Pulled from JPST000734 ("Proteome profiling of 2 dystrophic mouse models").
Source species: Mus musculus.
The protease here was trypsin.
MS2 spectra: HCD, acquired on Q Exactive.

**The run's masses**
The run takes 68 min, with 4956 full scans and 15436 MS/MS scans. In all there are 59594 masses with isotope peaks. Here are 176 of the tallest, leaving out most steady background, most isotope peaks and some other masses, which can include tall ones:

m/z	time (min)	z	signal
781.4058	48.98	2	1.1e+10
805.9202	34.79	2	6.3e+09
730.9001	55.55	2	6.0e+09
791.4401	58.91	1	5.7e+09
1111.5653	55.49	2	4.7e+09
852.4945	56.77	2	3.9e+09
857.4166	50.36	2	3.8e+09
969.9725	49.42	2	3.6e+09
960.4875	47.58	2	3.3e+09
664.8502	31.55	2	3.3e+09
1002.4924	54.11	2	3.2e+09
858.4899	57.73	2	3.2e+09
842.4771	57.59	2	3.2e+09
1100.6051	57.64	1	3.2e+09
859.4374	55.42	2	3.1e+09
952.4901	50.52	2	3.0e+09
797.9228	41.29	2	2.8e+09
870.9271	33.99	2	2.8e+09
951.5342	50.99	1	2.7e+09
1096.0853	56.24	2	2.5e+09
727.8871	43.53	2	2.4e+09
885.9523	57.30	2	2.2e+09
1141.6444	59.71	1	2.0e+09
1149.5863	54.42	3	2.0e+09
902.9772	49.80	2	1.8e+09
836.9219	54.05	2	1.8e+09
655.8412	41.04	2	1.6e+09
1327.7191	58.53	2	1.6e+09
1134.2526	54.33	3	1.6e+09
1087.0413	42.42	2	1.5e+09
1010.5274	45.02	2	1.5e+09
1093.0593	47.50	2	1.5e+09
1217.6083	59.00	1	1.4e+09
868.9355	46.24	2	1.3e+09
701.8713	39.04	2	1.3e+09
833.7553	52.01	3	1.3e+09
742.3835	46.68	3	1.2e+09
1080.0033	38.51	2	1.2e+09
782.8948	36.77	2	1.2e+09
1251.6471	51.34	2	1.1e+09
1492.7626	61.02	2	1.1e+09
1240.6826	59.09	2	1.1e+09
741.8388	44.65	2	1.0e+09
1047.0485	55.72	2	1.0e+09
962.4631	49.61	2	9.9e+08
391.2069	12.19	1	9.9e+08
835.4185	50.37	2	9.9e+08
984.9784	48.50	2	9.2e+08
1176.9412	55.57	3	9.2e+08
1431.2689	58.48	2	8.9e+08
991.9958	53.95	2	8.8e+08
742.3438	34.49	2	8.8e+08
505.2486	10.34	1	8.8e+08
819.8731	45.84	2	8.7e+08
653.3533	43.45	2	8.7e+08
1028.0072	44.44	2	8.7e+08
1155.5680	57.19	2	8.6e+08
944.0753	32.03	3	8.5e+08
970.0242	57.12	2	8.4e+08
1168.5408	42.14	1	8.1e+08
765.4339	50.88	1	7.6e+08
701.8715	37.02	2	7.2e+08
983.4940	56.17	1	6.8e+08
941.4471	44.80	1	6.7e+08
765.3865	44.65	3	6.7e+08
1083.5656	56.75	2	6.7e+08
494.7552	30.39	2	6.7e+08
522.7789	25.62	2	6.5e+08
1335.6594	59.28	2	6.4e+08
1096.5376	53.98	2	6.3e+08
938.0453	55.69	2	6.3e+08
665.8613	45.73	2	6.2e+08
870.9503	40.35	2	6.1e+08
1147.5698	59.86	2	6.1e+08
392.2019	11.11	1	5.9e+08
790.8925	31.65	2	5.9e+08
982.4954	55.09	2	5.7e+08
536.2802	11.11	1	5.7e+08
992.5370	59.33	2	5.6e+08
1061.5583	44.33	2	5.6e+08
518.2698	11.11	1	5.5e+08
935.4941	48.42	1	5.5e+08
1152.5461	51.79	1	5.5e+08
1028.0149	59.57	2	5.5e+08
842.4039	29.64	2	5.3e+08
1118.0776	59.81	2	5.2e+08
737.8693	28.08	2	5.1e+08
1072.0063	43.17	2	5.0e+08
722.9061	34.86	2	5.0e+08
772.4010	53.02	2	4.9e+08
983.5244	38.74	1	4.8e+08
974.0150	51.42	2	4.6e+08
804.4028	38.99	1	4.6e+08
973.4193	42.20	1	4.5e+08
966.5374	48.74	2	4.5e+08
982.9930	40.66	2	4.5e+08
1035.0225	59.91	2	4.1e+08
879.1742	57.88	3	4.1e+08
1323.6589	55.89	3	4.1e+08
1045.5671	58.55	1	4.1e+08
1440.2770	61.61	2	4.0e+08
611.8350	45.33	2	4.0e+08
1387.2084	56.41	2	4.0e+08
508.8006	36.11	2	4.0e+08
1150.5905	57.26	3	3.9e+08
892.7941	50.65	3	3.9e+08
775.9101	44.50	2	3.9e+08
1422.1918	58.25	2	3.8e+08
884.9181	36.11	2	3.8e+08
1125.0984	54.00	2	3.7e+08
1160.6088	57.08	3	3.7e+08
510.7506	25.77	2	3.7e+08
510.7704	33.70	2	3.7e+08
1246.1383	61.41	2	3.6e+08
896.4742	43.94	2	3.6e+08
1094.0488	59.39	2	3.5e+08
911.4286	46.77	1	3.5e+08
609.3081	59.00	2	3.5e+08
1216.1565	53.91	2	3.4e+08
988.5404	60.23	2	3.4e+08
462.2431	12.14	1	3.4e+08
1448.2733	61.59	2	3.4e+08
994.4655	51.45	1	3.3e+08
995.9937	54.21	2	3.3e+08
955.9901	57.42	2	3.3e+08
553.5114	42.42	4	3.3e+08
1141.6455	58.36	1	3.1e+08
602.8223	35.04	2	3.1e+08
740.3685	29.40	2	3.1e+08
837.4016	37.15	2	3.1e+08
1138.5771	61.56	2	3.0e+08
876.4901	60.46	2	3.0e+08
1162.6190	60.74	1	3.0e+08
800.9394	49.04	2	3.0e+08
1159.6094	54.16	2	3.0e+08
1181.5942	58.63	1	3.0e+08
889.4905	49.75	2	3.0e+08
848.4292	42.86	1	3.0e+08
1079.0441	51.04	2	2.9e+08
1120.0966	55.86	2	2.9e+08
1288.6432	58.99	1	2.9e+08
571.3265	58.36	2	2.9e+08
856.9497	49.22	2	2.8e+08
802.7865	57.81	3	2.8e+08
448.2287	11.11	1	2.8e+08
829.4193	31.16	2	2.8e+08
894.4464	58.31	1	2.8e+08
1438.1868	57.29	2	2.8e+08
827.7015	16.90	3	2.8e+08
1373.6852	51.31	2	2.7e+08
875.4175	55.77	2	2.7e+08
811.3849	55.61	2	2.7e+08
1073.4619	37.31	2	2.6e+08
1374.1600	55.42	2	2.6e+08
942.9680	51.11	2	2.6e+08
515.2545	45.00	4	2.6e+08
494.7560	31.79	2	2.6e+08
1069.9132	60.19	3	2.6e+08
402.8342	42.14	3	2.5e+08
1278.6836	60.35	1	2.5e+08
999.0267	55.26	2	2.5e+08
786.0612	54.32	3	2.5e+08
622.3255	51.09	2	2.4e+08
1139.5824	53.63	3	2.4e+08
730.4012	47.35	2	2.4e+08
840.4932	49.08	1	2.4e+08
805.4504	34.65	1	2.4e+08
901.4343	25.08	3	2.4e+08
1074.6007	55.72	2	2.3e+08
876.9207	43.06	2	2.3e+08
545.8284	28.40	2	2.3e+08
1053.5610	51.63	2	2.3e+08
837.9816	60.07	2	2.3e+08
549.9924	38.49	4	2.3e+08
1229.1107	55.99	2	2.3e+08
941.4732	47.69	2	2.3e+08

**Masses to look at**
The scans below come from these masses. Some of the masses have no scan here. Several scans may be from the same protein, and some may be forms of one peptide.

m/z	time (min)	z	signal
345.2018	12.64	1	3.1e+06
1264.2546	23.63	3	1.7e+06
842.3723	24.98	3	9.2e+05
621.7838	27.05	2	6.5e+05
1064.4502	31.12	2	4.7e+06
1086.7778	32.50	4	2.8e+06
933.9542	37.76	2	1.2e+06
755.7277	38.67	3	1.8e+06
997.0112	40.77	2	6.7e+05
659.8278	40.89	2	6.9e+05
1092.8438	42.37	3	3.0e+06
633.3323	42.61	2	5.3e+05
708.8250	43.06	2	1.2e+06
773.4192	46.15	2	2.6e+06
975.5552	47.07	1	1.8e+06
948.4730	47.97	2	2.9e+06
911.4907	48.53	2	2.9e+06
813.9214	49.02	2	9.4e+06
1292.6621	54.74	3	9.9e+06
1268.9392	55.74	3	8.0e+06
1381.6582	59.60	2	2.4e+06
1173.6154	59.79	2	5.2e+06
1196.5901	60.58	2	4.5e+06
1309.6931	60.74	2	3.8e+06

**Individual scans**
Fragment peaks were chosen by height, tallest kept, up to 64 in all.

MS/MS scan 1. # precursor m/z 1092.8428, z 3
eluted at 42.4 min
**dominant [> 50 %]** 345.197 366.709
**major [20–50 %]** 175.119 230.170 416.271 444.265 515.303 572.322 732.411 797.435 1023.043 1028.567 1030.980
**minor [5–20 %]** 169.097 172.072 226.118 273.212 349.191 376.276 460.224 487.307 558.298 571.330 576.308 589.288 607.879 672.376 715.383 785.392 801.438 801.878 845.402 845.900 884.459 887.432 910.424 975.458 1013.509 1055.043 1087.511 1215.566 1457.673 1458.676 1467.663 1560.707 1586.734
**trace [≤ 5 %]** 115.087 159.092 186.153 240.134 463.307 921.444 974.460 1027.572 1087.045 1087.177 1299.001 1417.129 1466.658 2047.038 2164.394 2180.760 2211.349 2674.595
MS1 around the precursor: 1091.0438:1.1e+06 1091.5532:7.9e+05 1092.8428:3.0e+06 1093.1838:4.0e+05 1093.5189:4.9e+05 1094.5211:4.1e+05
Assignment: (tmt)-DVAGPQSESDLEESGPAAEWSGDGSGSLRR as its M+1 isotope (confidence 0.85)
Protein: Kinesin light chain 2 (Klc2, O88448)
Interpreted peaks:
* 159.09 = imm(W)
* 169.10 = int PA
* 175.12 = y1
* 226.12 = int PQ
* 230.17 = cleaved tag
* 240.13 = int PAA
* 345.20 = b1
* 366.71 = y7^2
* 416.27 = a2
* 444.27 = b2
* 487.31 = a3
* 515.30 = b3
* 571.33 = y5-NH3
* 572.32 = b4
* 589.29 = y11^2
* 715.38 = y7-NH3
* 732.41 = y7
* 797.44 = b6
* 801.88 = y16^2
* 845.40 = y17^2
* 845.90 = y17^2+i
* 884.46 = b7
* 887.43 = y9-NH3
* 1013.51 = b8
* 1030.98 = y20^2
* 1215.57 = b10
* 1586.73 = b13

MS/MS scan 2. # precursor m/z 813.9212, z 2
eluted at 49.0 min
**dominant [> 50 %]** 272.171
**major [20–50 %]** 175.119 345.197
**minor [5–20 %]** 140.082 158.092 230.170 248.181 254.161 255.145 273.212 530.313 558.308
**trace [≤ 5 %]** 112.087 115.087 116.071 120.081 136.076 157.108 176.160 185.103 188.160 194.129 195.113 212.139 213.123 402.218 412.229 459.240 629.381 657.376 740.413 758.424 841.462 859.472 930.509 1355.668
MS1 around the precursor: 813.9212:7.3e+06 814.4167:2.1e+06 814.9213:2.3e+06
Assignment: (tmt)-N(deam)GGVVTTAFYDPR (confidence 0.99)
Protein: Large ribosomal subunit protein uL15m (Mrpl15, Q9CPR5)
Interpreted peaks:
* 112.09 = imm(R-NH3)
* 120.08 = imm(F)
* 136.08 = imm(Y)
* 157.11 = y1-H2O
* 158.09 = y1-NH3
* 175.12 = y1
* 230.17 = cleaved tag
* 254.16 = y2-H2O
* 255.15 = y2-NH3
* 272.17 = y2
* 345.20 = b1
* 402.22 = b2
* 459.24 = b3
* 530.31 = a4
* 558.31 = b4
* 629.38 = a5
* 657.38 = b5
* 740.41 = b6-H2O
* 758.42 = b6
* 841.46 = b7-H2O
* 859.47 = b7
* 930.51 = b8
* 1355.67 = b11

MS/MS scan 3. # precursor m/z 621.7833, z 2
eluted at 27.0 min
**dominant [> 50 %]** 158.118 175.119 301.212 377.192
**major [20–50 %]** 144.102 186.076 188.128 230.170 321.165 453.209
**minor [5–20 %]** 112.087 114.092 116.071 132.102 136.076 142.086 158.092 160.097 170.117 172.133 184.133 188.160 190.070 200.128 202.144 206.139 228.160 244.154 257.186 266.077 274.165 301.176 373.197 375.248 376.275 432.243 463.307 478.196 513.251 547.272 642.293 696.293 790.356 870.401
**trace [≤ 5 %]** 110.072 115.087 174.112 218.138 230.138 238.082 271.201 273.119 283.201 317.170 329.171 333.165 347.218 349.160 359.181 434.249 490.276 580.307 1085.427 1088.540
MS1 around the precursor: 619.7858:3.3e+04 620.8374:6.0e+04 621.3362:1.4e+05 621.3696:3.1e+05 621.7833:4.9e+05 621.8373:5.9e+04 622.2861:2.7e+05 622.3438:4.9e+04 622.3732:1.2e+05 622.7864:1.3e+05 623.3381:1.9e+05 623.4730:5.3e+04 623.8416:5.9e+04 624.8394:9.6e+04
Assignment: (tmt)-W(ox)DQDYDR (confidence 0.90)
Protein: Twinfilin-2 (Twf2, Q9Z0P5)
Interpreted peaks:
* 112.09 = imm(R-NH3)
* 136.08 = imm(Y)
* 158.09 = y1-NH3
* 175.12 = y1
* 230.17 = cleaved tag
* 273.12 = y2-NH3
* 432.24 = b1
* 453.21 = y3
* 547.27 = b2
* 696.29 = y5
* 790.36 = b4

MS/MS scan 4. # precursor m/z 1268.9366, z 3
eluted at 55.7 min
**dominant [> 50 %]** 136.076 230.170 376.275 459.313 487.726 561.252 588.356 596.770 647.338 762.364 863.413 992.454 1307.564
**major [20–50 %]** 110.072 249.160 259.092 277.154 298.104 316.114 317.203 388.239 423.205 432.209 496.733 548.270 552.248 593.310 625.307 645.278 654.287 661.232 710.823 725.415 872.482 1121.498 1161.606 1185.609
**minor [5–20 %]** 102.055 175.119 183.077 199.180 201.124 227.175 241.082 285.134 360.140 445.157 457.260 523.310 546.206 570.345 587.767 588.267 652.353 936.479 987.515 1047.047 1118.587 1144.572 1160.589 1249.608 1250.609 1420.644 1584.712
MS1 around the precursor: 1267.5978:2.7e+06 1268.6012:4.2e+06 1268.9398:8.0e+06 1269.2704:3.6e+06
Assignment: (tmt)-SAC(cam)VDTEEADIYLLIDGSGSTQPTDFHEM(ox)K(tmt) as its M+1 isotope (confidence 0.90); (tmt)-SAC(cam)VDTEEADIYLLIDGSGSTQ(deam)PTDFHEM(ox)K(tmt) (confidence 0.10)
Deamidation and a 13C precursor both add about 1 Da.
Protein: Collagen alpha-6(VI) chain (Col6a6, Q8C6K9)
Interpreted peaks for the first candidate:
* 102.06 = imm(E)
* 110.07 = imm(H)
* 136.08 = imm(Y)
* 230.17 = cleaved tag
* 298.10 = int EAD-H2O
* 316.11 = int EAD
* 317.20 = b1
* 360.14 = int TEE
* 376.28 = y1
* 388.24 = b2
* 445.16 = int EEAD
* 459.31 = y2-CH4SO
* 523.31 = y2
* 548.27 = b3
* 588.36 = y3-CH4SO
* 593.31 = y8-CH4SO^2
* 625.31 = y8^2
* 647.34 = b4
* 652.35 = y3
* 725.42 = y4-CH4SO
* 762.36 = b5
* 863.41 = b6
* 872.48 = y5-CH4SO
* 936.48 = y5
* 987.52 = y6-CH4SO
* 992.45 = b7
* 1121.50 = b8
* 1185.61 = y8-CH4SO
* 1249.61 = y8
* 1250.61 = y8+i
* 1307.56 = b10
* 1420.64 = b11

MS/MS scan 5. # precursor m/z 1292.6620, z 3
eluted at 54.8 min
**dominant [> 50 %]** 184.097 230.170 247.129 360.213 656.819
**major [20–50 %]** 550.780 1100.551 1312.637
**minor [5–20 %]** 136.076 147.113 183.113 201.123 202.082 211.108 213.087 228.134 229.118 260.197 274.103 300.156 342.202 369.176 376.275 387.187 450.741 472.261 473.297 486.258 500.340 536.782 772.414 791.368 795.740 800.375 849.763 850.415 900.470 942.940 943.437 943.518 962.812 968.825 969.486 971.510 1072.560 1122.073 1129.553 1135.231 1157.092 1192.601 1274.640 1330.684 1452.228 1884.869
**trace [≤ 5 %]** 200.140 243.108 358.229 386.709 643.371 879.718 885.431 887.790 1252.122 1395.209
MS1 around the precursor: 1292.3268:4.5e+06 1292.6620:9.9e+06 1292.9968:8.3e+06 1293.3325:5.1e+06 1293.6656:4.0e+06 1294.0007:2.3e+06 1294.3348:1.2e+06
Assignment: (tmt)-QREEQAEADGTESADK(tmt)AAYLM(ox)GVSSGDLLK(tmt) as its M+3 isotope (confidence 0.60)
Protein: Myosin-7B (Myh7b, A2AQP0), if the peptide is right
Interpreted peaks:
* 136.08 = imm(Y)
* 230.17 = cleaved tag
* 358.23 = b1
* 376.28 = y1
* 386.71 = b4^2
* 450.74 = b5^2
* 486.26 = b6^2
* 550.78 = b7^2
* 643.37 = b3
* 772.41 = b4
* 900.47 = b5
* 943.52 = a6
* 971.51 = b6
* 1072.56 = a7
* 1100.55 = b7
* 1129.55 = b17-NH3^2

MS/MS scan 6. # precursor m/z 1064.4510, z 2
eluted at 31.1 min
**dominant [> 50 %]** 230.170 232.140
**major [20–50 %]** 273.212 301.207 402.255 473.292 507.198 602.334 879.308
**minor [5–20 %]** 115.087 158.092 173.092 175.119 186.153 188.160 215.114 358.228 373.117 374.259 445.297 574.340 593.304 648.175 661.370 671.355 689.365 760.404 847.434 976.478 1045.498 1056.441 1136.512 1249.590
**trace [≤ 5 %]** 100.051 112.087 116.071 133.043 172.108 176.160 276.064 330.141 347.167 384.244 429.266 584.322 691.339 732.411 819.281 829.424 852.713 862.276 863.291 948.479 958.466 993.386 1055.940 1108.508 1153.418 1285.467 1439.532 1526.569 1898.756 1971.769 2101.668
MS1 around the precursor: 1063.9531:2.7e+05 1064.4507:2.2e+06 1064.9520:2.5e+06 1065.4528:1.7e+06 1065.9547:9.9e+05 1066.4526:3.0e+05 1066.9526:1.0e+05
Assignment: (tmt)-ATAESASEC(cam)LPC(cam)DC(cam)N(deam)GR (confidence 0.99)
Protein: a variant or close relative of Laminin subunit gamma-1 (Lamc1, P02468)
Interpreted peaks:
* 112.09 = imm(R-NH3)
* 133.04 = imm(C(cam))
* 158.09 = y1-NH3
* 173.09 = int TA
* 175.12 = y1
* 215.11 = y2-NH3
* 230.17 = cleaved tag
* 232.14 = y2
* 273.21 = a1
* 276.06 = int C(cam)D
* 301.21 = b1
* 330.14 = y3-NH3
* 347.17 = y3
* 373.12 = int PC(cam)D
* 374.26 = a2
* 384.24 = b2-H2O
* 402.26 = b2
* 445.30 = a3
* 473.29 = b3
* 507.20 = y4
* 574.34 = a4
* 584.32 = b4-H2O
* 602.33 = b4
* 648.18 = int PC(cam)DC(cam)N(deam)
* 661.37 = a5
* 671.36 = b5-H2O
* 689.37 = b5
* 732.41 = a6
* 760.40 = b6
* 829.42 = b7-H2O
* 847.43 = b7
* 862.28 = y7-NH3
* 879.31 = y7
* 948.48 = a8
* 958.47 = b8-H2O
* 976.48 = b8
* 1055.94 = p-NH3^2
* 1056.44 = p-NH3^2+i
* 1108.51 = a9
* 1136.51 = b9
* 1249.59 = b10
* 1439.53 = y12
* 1526.57 = y13

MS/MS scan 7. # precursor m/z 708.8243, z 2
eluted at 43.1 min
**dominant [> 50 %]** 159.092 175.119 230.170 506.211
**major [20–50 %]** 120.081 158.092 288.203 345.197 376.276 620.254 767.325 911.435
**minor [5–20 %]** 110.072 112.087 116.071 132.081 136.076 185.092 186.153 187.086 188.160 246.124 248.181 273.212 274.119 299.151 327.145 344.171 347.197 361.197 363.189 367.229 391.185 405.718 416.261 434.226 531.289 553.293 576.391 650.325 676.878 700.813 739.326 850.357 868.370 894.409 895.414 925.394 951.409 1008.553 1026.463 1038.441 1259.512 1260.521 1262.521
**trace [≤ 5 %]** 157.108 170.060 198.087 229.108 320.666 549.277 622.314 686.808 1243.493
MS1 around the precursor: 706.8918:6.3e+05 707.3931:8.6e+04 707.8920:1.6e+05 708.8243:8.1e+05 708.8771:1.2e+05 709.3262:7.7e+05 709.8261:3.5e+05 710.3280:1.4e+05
Assignment: unidentified

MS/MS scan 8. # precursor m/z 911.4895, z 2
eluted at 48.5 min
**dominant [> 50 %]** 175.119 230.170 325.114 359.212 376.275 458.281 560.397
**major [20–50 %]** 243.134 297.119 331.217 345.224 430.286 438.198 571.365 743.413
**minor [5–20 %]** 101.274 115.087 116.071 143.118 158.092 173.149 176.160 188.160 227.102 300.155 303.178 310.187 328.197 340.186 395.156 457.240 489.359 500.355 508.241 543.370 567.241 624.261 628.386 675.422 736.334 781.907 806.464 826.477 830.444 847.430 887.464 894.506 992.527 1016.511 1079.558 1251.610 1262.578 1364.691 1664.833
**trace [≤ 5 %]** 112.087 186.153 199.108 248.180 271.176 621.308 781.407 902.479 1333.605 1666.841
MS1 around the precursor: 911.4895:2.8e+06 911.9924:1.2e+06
Assignment: (tmt)-EVLGDSGEMDALK(tmt) (confidence 0.99)
Protein: Sodium channel protein type 4 subunit alpha (Scn4a, Q9ER60)
Interpreted peaks:
* 230.17 = cleaved tag
* 300.16 = int DAL
* 331.22 = a1
* 359.21 = b1
* 376.28 = y1
* 430.29 = a2
* 458.28 = b2
* 489.36 = y2
* 543.37 = a3
* 560.40 = y3
* 571.37 = b3
* 628.39 = b4
* 675.42 = y4
* 743.41 = b5
* 806.46 = y5
* 830.44 = b6
* 887.46 = b7
* 902.48 = p-H2O^2
* 992.53 = y7
* 1016.51 = b8
* 1079.56 = y8
* 1251.61 = y10
* 1262.58 = b10
* 1333.61 = b11
* 1364.69 = y11

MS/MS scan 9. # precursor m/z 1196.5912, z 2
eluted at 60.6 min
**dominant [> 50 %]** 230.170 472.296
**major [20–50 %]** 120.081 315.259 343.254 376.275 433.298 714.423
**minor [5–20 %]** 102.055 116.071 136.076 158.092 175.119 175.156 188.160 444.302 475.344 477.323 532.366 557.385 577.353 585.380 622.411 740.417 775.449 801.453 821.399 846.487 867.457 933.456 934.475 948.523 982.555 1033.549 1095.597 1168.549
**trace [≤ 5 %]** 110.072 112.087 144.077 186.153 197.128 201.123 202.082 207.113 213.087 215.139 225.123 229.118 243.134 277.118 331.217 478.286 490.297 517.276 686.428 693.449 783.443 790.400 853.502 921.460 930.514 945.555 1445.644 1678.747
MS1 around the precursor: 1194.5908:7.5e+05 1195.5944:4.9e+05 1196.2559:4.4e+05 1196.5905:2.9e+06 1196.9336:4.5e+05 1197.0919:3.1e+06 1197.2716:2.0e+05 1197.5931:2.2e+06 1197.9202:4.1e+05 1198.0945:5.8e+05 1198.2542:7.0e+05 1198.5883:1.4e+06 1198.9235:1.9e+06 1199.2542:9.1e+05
Assignment: (tmt)-IEIESFFEGEDFSE(me)TLTR (confidence 0.85)
Protein: Endoplasmic reticulum chaperone BiP (Hspa5, P20029)
Interpreted peaks:
* 102.06 = imm(E)
* 112.09 = imm(R-NH3)
* 120.08 = imm(F)
* 158.09 = y1-NH3
* 175.12 = y1
* 197.13 = int TL-H2O
* 215.14 = int TL
* 225.12 = int EI-H2O
* 230.17 = cleaved tag
* 243.13 = int EI
* 277.12 = int FE
* 315.26 = a1
* 343.25 = b1
* 444.30 = a2
* 472.30 = b2
* 490.30 = y4
* 557.39 = a3
* 585.38 = b3
* 686.43 = a4
* 714.42 = b4
* 783.44 = b5-H2O
* 801.45 = b5
* 867.46 = y7
* 930.51 = b6-H2O
* 948.52 = b6
* 1095.60 = b7
* 1168.55 = y10
* 1678.75 = y14

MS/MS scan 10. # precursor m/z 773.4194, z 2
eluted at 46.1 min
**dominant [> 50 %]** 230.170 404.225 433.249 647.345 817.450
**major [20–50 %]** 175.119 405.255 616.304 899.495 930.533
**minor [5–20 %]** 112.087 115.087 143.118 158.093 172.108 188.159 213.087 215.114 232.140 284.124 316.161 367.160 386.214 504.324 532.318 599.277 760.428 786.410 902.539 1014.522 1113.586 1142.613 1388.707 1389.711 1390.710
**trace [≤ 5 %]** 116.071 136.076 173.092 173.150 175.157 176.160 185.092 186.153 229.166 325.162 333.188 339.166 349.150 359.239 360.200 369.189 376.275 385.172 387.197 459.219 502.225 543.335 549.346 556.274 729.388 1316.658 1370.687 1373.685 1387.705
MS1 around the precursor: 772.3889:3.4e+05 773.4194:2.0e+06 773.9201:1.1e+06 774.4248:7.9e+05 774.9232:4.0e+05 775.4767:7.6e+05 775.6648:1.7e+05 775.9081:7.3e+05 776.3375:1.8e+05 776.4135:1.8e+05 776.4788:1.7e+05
Assignment: no peptide assigned

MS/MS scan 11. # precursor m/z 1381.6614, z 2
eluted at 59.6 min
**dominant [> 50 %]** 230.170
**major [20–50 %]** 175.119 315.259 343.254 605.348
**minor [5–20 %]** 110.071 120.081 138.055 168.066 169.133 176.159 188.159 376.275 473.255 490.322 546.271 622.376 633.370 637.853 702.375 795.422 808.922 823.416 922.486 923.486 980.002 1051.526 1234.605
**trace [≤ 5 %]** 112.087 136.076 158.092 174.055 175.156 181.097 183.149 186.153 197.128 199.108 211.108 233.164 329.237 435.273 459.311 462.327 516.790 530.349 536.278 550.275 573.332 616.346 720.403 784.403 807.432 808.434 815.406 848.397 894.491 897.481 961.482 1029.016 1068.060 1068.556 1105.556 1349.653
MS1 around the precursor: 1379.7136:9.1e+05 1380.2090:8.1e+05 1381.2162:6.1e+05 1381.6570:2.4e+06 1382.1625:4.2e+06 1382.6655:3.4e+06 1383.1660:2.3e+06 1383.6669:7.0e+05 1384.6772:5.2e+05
Assignment: (tmt)-IFDW(diox)VEANLDESQM(ox)SSPTFLR (confidence 0.90)
Protein: Eukaryotic translation initiation factor 4 gamma 3 (Eif4g3, Q80XI3)
Interpreted peaks:
* 112.09 = imm(R-NH3)
* 120.08 = imm(F)
* 158.09 = y1-NH3
* 175.12 = y1
* 230.17 = cleaved tag
* 315.26 = a1
* 343.25 = b1
* 435.27 = y3
* 462.33 = a2
* 490.32 = b2
* 605.35 = b3
* 616.35 = y5-NH3
* 633.37 = y5
* 720.40 = y6
* 795.42 = a4
* 807.43 = y7
* 823.42 = b4
* 894.49 = a5
* 922.49 = b5
* 923.49 = b5+i
* 1051.53 = b6
* 1105.56 = y10-CH4SO
* 1234.61 = y11-CH4SO
* 1349.65 = p-CH4SO^2

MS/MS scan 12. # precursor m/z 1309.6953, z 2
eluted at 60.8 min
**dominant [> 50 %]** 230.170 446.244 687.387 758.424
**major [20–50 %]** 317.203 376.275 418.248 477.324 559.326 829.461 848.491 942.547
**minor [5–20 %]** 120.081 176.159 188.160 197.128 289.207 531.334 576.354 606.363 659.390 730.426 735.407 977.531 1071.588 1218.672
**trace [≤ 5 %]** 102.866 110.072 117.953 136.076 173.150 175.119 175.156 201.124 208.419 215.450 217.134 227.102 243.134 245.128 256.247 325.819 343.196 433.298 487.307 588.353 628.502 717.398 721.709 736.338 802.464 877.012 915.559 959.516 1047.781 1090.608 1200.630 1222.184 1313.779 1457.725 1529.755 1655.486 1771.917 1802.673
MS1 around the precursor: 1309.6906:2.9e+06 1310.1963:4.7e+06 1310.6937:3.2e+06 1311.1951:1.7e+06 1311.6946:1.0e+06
Assignment: (tmt)-SELQAALEEAEGALELEETK(tmt) (confidence 0.99)
Protein: Myosin-7B (Myh7b, A2AQP0)
Interpreted peaks:
* 230.17 = cleaved tag
* 243.13 = int EL
* 289.21 = a1
* 317.20 = b1
* 376.28 = y1
* 418.25 = a2
* 446.24 = b2
* 477.32 = y2
* 531.33 = a3
* 559.33 = b3
* 588.35 = y3-H2O
* 606.36 = y3
* 659.39 = a4
* 687.39 = b4
* 717.40 = y4-H2O
* 730.43 = a5
* 735.41 = y4
* 758.42 = b5
* 829.46 = b6
* 848.49 = y5
* 942.55 = b7
* 959.52 = y6-H2O
* 977.53 = y6
* 1071.59 = b8
* 1090.61 = y7
* 1200.63 = b9
* 1218.67 = y9
* 1457.73 = b12
* 1771.92 = y14-H2O

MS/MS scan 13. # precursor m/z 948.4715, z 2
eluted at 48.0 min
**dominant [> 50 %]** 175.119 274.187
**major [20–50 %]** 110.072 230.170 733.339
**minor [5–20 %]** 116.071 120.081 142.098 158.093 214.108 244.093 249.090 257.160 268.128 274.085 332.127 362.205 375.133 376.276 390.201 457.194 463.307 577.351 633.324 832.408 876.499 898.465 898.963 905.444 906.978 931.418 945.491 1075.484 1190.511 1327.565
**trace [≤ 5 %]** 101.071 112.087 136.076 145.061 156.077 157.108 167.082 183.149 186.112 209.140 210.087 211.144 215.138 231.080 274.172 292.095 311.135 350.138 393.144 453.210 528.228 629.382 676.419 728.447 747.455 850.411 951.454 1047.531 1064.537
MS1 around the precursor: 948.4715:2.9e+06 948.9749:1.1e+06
Assignment: (tmt)-C(cam)K(succ)DVLTGQEFDVR (confidence 0.90)
Protein: Glycerol-3-phosphate dehydrogenase, mitochondrial (Gpd2, Q64521)
Interpreted peaks:
* 101.07 = imm(Q)
* 112.09 = imm(R-NH3)
* 120.08 = imm(F)
* 157.11 = y1-H2O
* 158.09 = y1-NH3
* 175.12 = y1
* 215.14 = int LT
* 230.17 = cleaved tag
* 257.16 = y2-NH3
* 274.19 = y2
* 362.21 = a1
* 390.20 = b1
* 733.34 = b3
* 832.41 = b4
* 850.41 = y7
* 945.49 = b5
* 951.45 = y8
* 1064.54 = y9

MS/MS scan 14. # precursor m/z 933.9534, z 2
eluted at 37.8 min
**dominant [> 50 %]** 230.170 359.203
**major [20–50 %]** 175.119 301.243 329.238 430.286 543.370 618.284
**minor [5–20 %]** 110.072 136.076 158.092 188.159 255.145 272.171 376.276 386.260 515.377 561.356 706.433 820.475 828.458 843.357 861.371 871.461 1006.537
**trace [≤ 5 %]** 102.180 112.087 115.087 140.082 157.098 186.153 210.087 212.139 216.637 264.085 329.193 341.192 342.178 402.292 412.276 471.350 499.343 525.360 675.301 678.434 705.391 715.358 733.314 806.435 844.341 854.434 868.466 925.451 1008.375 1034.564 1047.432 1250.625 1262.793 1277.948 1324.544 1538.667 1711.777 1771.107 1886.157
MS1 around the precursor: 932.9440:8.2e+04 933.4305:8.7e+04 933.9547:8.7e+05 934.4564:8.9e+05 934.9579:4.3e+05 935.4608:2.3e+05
Assignment: (tmt)-VTLYNADQDGSDSPR (confidence 0.99)
Protein: Forkhead box protein J3 (Foxj3, Q8BUR3)
Interpreted peaks:
* 112.09 = imm(R-NH3)
* 136.08 = imm(Y)
* 158.09 = y1-NH3
* 175.12 = y1
* 230.17 = cleaved tag
* 255.15 = y2-NH3
* 272.17 = y2
* 301.24 = a1
* 329.24 = b1
* 341.19 = y3-H2O
* 342.18 = y3-NH3
* 359.20 = y3
* 402.29 = a2
* 412.28 = b2-H2O
* 430.29 = b2
* 515.38 = a3
* 525.36 = b3-H2O
* 543.37 = b3
* 618.28 = y6
* 678.43 = a4
* 706.43 = b4
* 733.31 = y7
* 820.48 = b5
* 843.36 = y8-H2O
* 844.34 = y8-NH3
* 861.37 = y8
* 1006.54 = b7
* 1047.43 = y10
* 1324.54 = y12
* 1538.67 = y14

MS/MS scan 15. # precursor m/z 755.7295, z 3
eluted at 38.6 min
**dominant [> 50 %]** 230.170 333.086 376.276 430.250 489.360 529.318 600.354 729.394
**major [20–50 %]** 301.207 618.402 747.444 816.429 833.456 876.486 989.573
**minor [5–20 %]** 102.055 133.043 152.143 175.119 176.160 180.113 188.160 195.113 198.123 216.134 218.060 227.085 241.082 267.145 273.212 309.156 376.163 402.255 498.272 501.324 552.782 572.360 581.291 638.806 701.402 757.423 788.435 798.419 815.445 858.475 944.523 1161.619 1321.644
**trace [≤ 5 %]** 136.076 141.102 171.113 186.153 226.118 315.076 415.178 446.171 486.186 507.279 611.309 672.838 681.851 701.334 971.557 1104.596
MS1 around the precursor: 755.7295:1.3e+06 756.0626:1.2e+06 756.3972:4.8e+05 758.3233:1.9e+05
Assignment: AEVAESK(tmt)C(cam)GDLEEELK(tmt) (confidence 0.99)
Protein: Tropomyosin beta chain (Tpm2, P58774)
Interpreted peaks:
* 102.06 = imm(E)
* 133.04 = imm(C(cam))
* 230.17 = cleaved tag
* 333.09 = int C(cam)GD
* 376.28 = y1
* 446.17 = int C(cam)GDL
* 489.36 = y2
* 552.78 = b8^2
* 581.29 = b9^2
* 618.40 = y3
* 638.81 = b10^2
* 747.44 = y4
* 858.48 = y5-H2O
* 876.49 = y5
* 944.52 = b7
* 971.56 = y6-H2O
* 989.57 = y6
* 1104.60 = y7
* 1161.62 = y8
* 1321.64 = y9

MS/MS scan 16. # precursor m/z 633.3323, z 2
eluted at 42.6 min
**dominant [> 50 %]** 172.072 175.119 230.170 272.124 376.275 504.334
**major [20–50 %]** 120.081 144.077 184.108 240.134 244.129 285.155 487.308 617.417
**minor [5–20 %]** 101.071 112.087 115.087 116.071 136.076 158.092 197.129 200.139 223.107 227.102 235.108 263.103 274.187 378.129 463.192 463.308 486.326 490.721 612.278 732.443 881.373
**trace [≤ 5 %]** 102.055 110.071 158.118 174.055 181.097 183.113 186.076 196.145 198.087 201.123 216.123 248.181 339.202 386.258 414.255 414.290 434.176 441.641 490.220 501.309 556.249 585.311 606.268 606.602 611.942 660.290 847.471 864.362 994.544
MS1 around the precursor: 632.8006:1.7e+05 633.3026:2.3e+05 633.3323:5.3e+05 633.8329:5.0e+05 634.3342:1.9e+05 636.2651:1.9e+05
Assignment: not identified

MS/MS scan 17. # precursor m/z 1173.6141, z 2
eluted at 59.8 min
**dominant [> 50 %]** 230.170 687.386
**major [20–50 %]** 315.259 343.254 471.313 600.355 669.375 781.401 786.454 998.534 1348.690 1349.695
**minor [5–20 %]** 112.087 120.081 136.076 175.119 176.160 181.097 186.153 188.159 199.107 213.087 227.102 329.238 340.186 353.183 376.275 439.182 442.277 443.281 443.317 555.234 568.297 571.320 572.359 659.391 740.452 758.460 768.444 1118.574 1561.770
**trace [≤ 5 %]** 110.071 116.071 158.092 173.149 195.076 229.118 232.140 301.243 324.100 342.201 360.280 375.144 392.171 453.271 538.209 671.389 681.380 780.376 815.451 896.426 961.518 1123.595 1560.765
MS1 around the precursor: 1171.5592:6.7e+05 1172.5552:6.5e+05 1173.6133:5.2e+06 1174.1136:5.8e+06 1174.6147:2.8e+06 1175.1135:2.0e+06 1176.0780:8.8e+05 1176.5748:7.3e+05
Assignment: (tmt)-LQESVPDPELIDLIYC(cam)GR (confidence 0.99)
Protein: Ubiquitin-like protein 7 (Ubl7, Q91W67)
Interpreted peaks:
* 112.09 = imm(R-NH3)
* 136.08 = imm(Y)
* 158.09 = y1-NH3
* 175.12 = y1
* 199.11 = int PE-CO
* 213.09 = int PD
* 227.10 = int PE
* 229.12 = int ID
* 230.17 = cleaved tag
* 232.14 = y2
* 315.26 = a1
* 324.10 = int YC(cam)
* 340.19 = int PEL
* 342.20 = int LID
* 343.25 = b1
* 375.14 = y3-NH3
* 392.17 = y3
* 439.18 = int PDPE
* 443.32 = a2
* 453.27 = int PELI
* 471.31 = b2
* 538.21 = y4-NH3
* 555.23 = y4
* 568.30 = int PELID
* 572.36 = a3
* 600.36 = b3
* 659.39 = a4
* 669.38 = b4-H2O
* 681.38 = int PELIDL
* 687.39 = b4
* 758.46 = a5
* 768.44 = b5-H2O
* 781.40 = y6
* 786.45 = b5
* 896.43 = y7
* 998.53 = b7
* 1348.69 = y11
* 1349.70 = y11+i
* 1560.77 = y13
* 1561.77 = y13+i

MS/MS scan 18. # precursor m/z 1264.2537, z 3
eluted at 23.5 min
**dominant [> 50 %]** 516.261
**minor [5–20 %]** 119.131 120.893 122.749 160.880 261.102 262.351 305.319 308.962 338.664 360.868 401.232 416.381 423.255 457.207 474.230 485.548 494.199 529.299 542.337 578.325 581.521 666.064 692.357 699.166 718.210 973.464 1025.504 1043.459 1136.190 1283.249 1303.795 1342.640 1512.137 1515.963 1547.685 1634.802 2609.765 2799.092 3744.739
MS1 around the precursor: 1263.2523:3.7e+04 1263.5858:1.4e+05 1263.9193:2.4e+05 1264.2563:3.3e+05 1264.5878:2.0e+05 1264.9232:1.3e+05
Assignment: not identified

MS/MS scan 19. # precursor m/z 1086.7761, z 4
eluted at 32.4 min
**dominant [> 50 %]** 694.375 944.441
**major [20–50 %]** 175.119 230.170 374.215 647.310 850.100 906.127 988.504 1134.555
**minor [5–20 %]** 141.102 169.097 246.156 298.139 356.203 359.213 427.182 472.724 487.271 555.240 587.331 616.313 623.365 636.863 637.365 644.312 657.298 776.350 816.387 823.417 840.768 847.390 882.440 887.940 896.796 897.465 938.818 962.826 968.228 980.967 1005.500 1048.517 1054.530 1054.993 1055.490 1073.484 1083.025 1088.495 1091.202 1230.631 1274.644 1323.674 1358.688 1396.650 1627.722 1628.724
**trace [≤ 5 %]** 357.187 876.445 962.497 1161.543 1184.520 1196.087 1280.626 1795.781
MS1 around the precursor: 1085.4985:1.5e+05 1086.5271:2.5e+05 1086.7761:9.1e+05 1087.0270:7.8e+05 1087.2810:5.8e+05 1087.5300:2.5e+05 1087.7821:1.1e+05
Assignment: (tmt)-EQEAEK(tmt)VDEEEGEK(tmt)TEPAPAEEQEPAEGTDQAR as its M+1 isotope (confidence 0.98)
Protein: A-kinase anchor protein 12 (Akap12, Q9WTQ5)
Interpreted peaks:
* 141.10 = int PA-CO
* 169.10 = int PA
* 175.12 = y1
* 230.17 = cleaved tag
* 246.16 = y2
* 298.14 = int EPA
* 356.20 = y3-H2O
* 357.19 = y3-NH3
* 359.21 = b1
* 374.22 = y3
* 427.18 = int PAEE
* 472.72 = y9^2
* 487.27 = b2
* 555.24 = int PAEEQ
* 587.33 = b6^2
* 616.31 = b3
* 636.86 = b7^2
* 637.37 = b7^2+i
* 647.31 = y6
* 694.38 = b8^2
* 776.35 = y7
* 816.39 = b5
* 823.42 = b10^2
* 847.39 = y8
* 850.10 = b16^3
* 882.44 = b17^3
* 887.94 = b11^2
* 906.13 = b18^3
* 944.44 = y9
* 980.97 = b13^2
* 1073.48 = y10
* 1184.52 = y11-NH3
* 1274.64 = b16^2
* 1358.69 = b18^2
* 1627.72 = y15
* 1628.72 = y15+i

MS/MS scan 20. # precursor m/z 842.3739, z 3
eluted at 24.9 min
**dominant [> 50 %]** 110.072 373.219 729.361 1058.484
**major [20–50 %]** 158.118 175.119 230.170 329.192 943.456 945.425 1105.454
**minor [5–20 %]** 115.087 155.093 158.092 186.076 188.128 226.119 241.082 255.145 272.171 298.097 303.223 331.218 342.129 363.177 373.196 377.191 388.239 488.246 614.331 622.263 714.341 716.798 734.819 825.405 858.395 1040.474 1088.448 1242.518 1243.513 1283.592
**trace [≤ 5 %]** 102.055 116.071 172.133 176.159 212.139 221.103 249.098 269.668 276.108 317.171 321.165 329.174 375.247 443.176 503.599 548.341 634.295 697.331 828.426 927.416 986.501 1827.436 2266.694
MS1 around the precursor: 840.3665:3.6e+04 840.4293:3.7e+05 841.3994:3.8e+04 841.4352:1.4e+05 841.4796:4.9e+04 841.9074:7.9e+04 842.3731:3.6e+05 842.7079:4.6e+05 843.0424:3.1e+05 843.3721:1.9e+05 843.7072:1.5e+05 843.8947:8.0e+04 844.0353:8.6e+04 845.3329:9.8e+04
Assignment: (tmt)-TGPEDVDDPQHC(cam)SGSPEDTPR (confidence 0.99)
Protein: Dedicator of cytokinesis protein 6 (Dock6, Q8VDR9)
Interpreted peaks:
* 102.06 = imm(E)
* 110.07 = imm(H)
* 158.09 = y1-NH3
* 175.12 = y1
* 226.12 = int PQ
* 230.17 = cleaved tag
* 255.15 = y2-NH3
* 272.17 = y2
* 298.10 = int HC(cam)
* 303.22 = a1
* 331.22 = b1
* 342.13 = int PED
* 363.18 = int PQH
* 373.22 = y3
* 388.24 = b2
* 443.18 = int PEDT
* 488.25 = y4
* 614.33 = b4
* 714.34 = y6
* 729.36 = b5
* 828.43 = b6
* 858.40 = y8
* 927.42 = y9-H2O
* 943.46 = b7
* 945.43 = y9
* 1040.47 = b8-H2O
* 1058.48 = b8
* 1105.45 = y10
* 1242.52 = y11
* 1243.51 = y11+i
* 1283.59 = b10

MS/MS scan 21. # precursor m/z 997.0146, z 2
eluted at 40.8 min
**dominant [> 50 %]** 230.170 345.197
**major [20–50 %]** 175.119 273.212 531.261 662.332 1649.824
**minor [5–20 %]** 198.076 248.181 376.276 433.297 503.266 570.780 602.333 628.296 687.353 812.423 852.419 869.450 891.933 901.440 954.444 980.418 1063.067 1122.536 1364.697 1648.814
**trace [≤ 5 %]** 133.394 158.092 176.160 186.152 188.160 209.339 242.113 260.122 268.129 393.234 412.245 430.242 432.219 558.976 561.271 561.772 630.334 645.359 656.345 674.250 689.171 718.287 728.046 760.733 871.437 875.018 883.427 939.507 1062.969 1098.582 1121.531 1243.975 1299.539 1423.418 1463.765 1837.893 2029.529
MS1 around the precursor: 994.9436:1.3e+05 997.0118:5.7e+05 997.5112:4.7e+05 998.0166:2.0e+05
Assignment: (tmt)-DGEVGPSGPVGPP(ox)GLAGER (confidence 0.70)
Protein: Collagen alpha-2(V) chain (Col5a2, Q3U962), if the peptide is right
Interpreted peaks:
* 158.09 = y1-NH3
* 175.12 = y1
* 230.17 = cleaved tag
* 242.11 = int GPS
* 268.13 = int GPP(ox)
* 345.20 = b1
* 432.22 = y4
* 503.27 = a3
* 531.26 = b3
* 602.33 = y6
* 630.33 = b4
* 687.35 = b5
* 812.42 = y8
* 852.42 = y9-NH3
* 869.45 = y9
* 871.44 = b7
* 1648.81 = y18
* 1649.82 = y18+i

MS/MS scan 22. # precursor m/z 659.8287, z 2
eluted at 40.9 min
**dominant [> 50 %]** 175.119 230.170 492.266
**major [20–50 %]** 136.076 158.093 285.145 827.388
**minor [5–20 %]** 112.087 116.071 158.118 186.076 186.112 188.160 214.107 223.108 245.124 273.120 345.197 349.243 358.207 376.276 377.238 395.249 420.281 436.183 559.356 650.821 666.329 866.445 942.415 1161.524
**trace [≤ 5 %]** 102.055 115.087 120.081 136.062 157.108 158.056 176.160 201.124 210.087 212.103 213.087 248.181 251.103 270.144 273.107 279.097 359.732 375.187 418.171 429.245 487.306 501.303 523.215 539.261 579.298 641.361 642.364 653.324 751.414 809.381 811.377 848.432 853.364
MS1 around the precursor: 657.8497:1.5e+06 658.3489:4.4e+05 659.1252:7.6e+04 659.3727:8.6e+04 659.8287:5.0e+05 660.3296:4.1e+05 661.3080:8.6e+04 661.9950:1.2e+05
Assignment: (tmt)-FN(deam)SSISYDR (confidence 0.99)
Protein: Argininosuccinate lyase (Asl, Q91YI0)
Interpreted peaks:
* 112.09 = imm(R-NH3)
* 120.08 = imm(F)
* 136.08 = imm(Y)
* 157.11 = y1-H2O
* 158.09 = y1-NH3
* 175.12 = y1
* 201.12 = int SI
* 223.11 = int SY-CO
* 230.17 = cleaved tag
* 251.10 = int SY
* 273.12 = y2-NH3
* 279.10 = int YD
* 349.24 = a1
* 375.19 = int SSIS
* 377.24 = b1
* 436.18 = y3-NH3
* 492.27 = b2
* 523.22 = y4-NH3
* 579.30 = b3
* 650.82 = p-H2O^2
* 653.32 = y5
* 666.33 = b4
* 809.38 = y7-H2O
* 827.39 = y7
* 848.43 = b6-H2O
* 866.45 = b6
* 942.42 = y8

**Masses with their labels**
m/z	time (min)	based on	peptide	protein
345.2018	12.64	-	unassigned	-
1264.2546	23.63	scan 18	unassigned	-
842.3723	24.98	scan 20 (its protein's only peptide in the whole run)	(tmt)-TGPEDVDDPQHC(cam)SGSPEDTPR	Dock6 (rests on one peptide)
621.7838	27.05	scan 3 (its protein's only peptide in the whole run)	(tmt)-W(ox)DQDYDR	Twf2 (rests on one peptide)
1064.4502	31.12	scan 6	(tmt)-ATAESASEC(cam)LPC(cam)DC(cam)N(deam)GR	a variant or close relative of Lamc1
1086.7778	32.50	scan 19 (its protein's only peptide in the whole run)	(tmt)-EQEAEK(tmt)VDEEEGEK(tmt)TEPAPAEEQEPAEGTDQAR as its M+1 isotope	Akap12 (rests on one peptide)
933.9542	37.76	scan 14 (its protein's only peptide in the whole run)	(tmt)-VTLYNADQDGSDSPR	Foxj3 (rests on one peptide)
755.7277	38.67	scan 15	AEVAESK(tmt)C(cam)GDLEEELK(tmt)	Tpm2
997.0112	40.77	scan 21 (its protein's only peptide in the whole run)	(tmt)-DGEVGPSGPVGPP(ox)GLAGER (uncertain)	Col5a2, if the peptide is right (rests on one peptide)
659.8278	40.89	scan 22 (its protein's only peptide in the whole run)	(tmt)-FN(deam)SSISYDR	Asl (rests on one peptide)
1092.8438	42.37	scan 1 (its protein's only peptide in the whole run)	(tmt)-DVAGPQSESDLEESGPAAEWSGDGSGSLRR as its M+1 isotope	Klc2 (rests on one peptide)
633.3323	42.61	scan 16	unassigned	-
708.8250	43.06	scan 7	unassigned	-
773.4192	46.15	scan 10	unassigned	-
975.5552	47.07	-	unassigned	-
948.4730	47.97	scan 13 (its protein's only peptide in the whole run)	(tmt)-C(cam)K(succ)DVLTGQEFDVR	Gpd2 (rests on one peptide)
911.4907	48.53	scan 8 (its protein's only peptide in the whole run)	(tmt)-EVLGDSGEMDALK(tmt)	Scn4a (rests on one peptide)
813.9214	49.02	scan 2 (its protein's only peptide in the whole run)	(tmt)-N(deam)GGVVTTAFYDPR	Mrpl15 (rests on one peptide)
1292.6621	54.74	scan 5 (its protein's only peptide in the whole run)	(tmt)-QREEQAEADGTESADK(tmt)AAYLM(ox)GVSSGDLLK(tmt) as its M+3 isotope (uncertain)	Myh7b, if the peptide is right (rests on one peptide)
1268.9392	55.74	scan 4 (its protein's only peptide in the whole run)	(tmt)-SAC(cam)VDTEEADIYLLIDGSGSTQPTDFHEM(ox)K(tmt) as its M+1 isotope	Col6a6 (rests on one peptide)
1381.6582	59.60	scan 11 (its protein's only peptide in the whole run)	(tmt)-IFDW(diox)VEANLDESQM(ox)SSPTFLR	Eif4g3 (rests on one peptide)
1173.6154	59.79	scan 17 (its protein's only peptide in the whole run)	(tmt)-LQESVPDPELIDLIYC(cam)GR	Ubl7 (rests on one peptide)
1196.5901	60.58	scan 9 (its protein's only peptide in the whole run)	(tmt)-IEIESFFEGEDFSE(me)TLTR	Hspa5 (rests on one peptide)
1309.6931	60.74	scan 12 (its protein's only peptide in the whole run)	(tmt)-SELQAALEEAEGALELEETK(tmt)	Myh7b (rests on one peptide)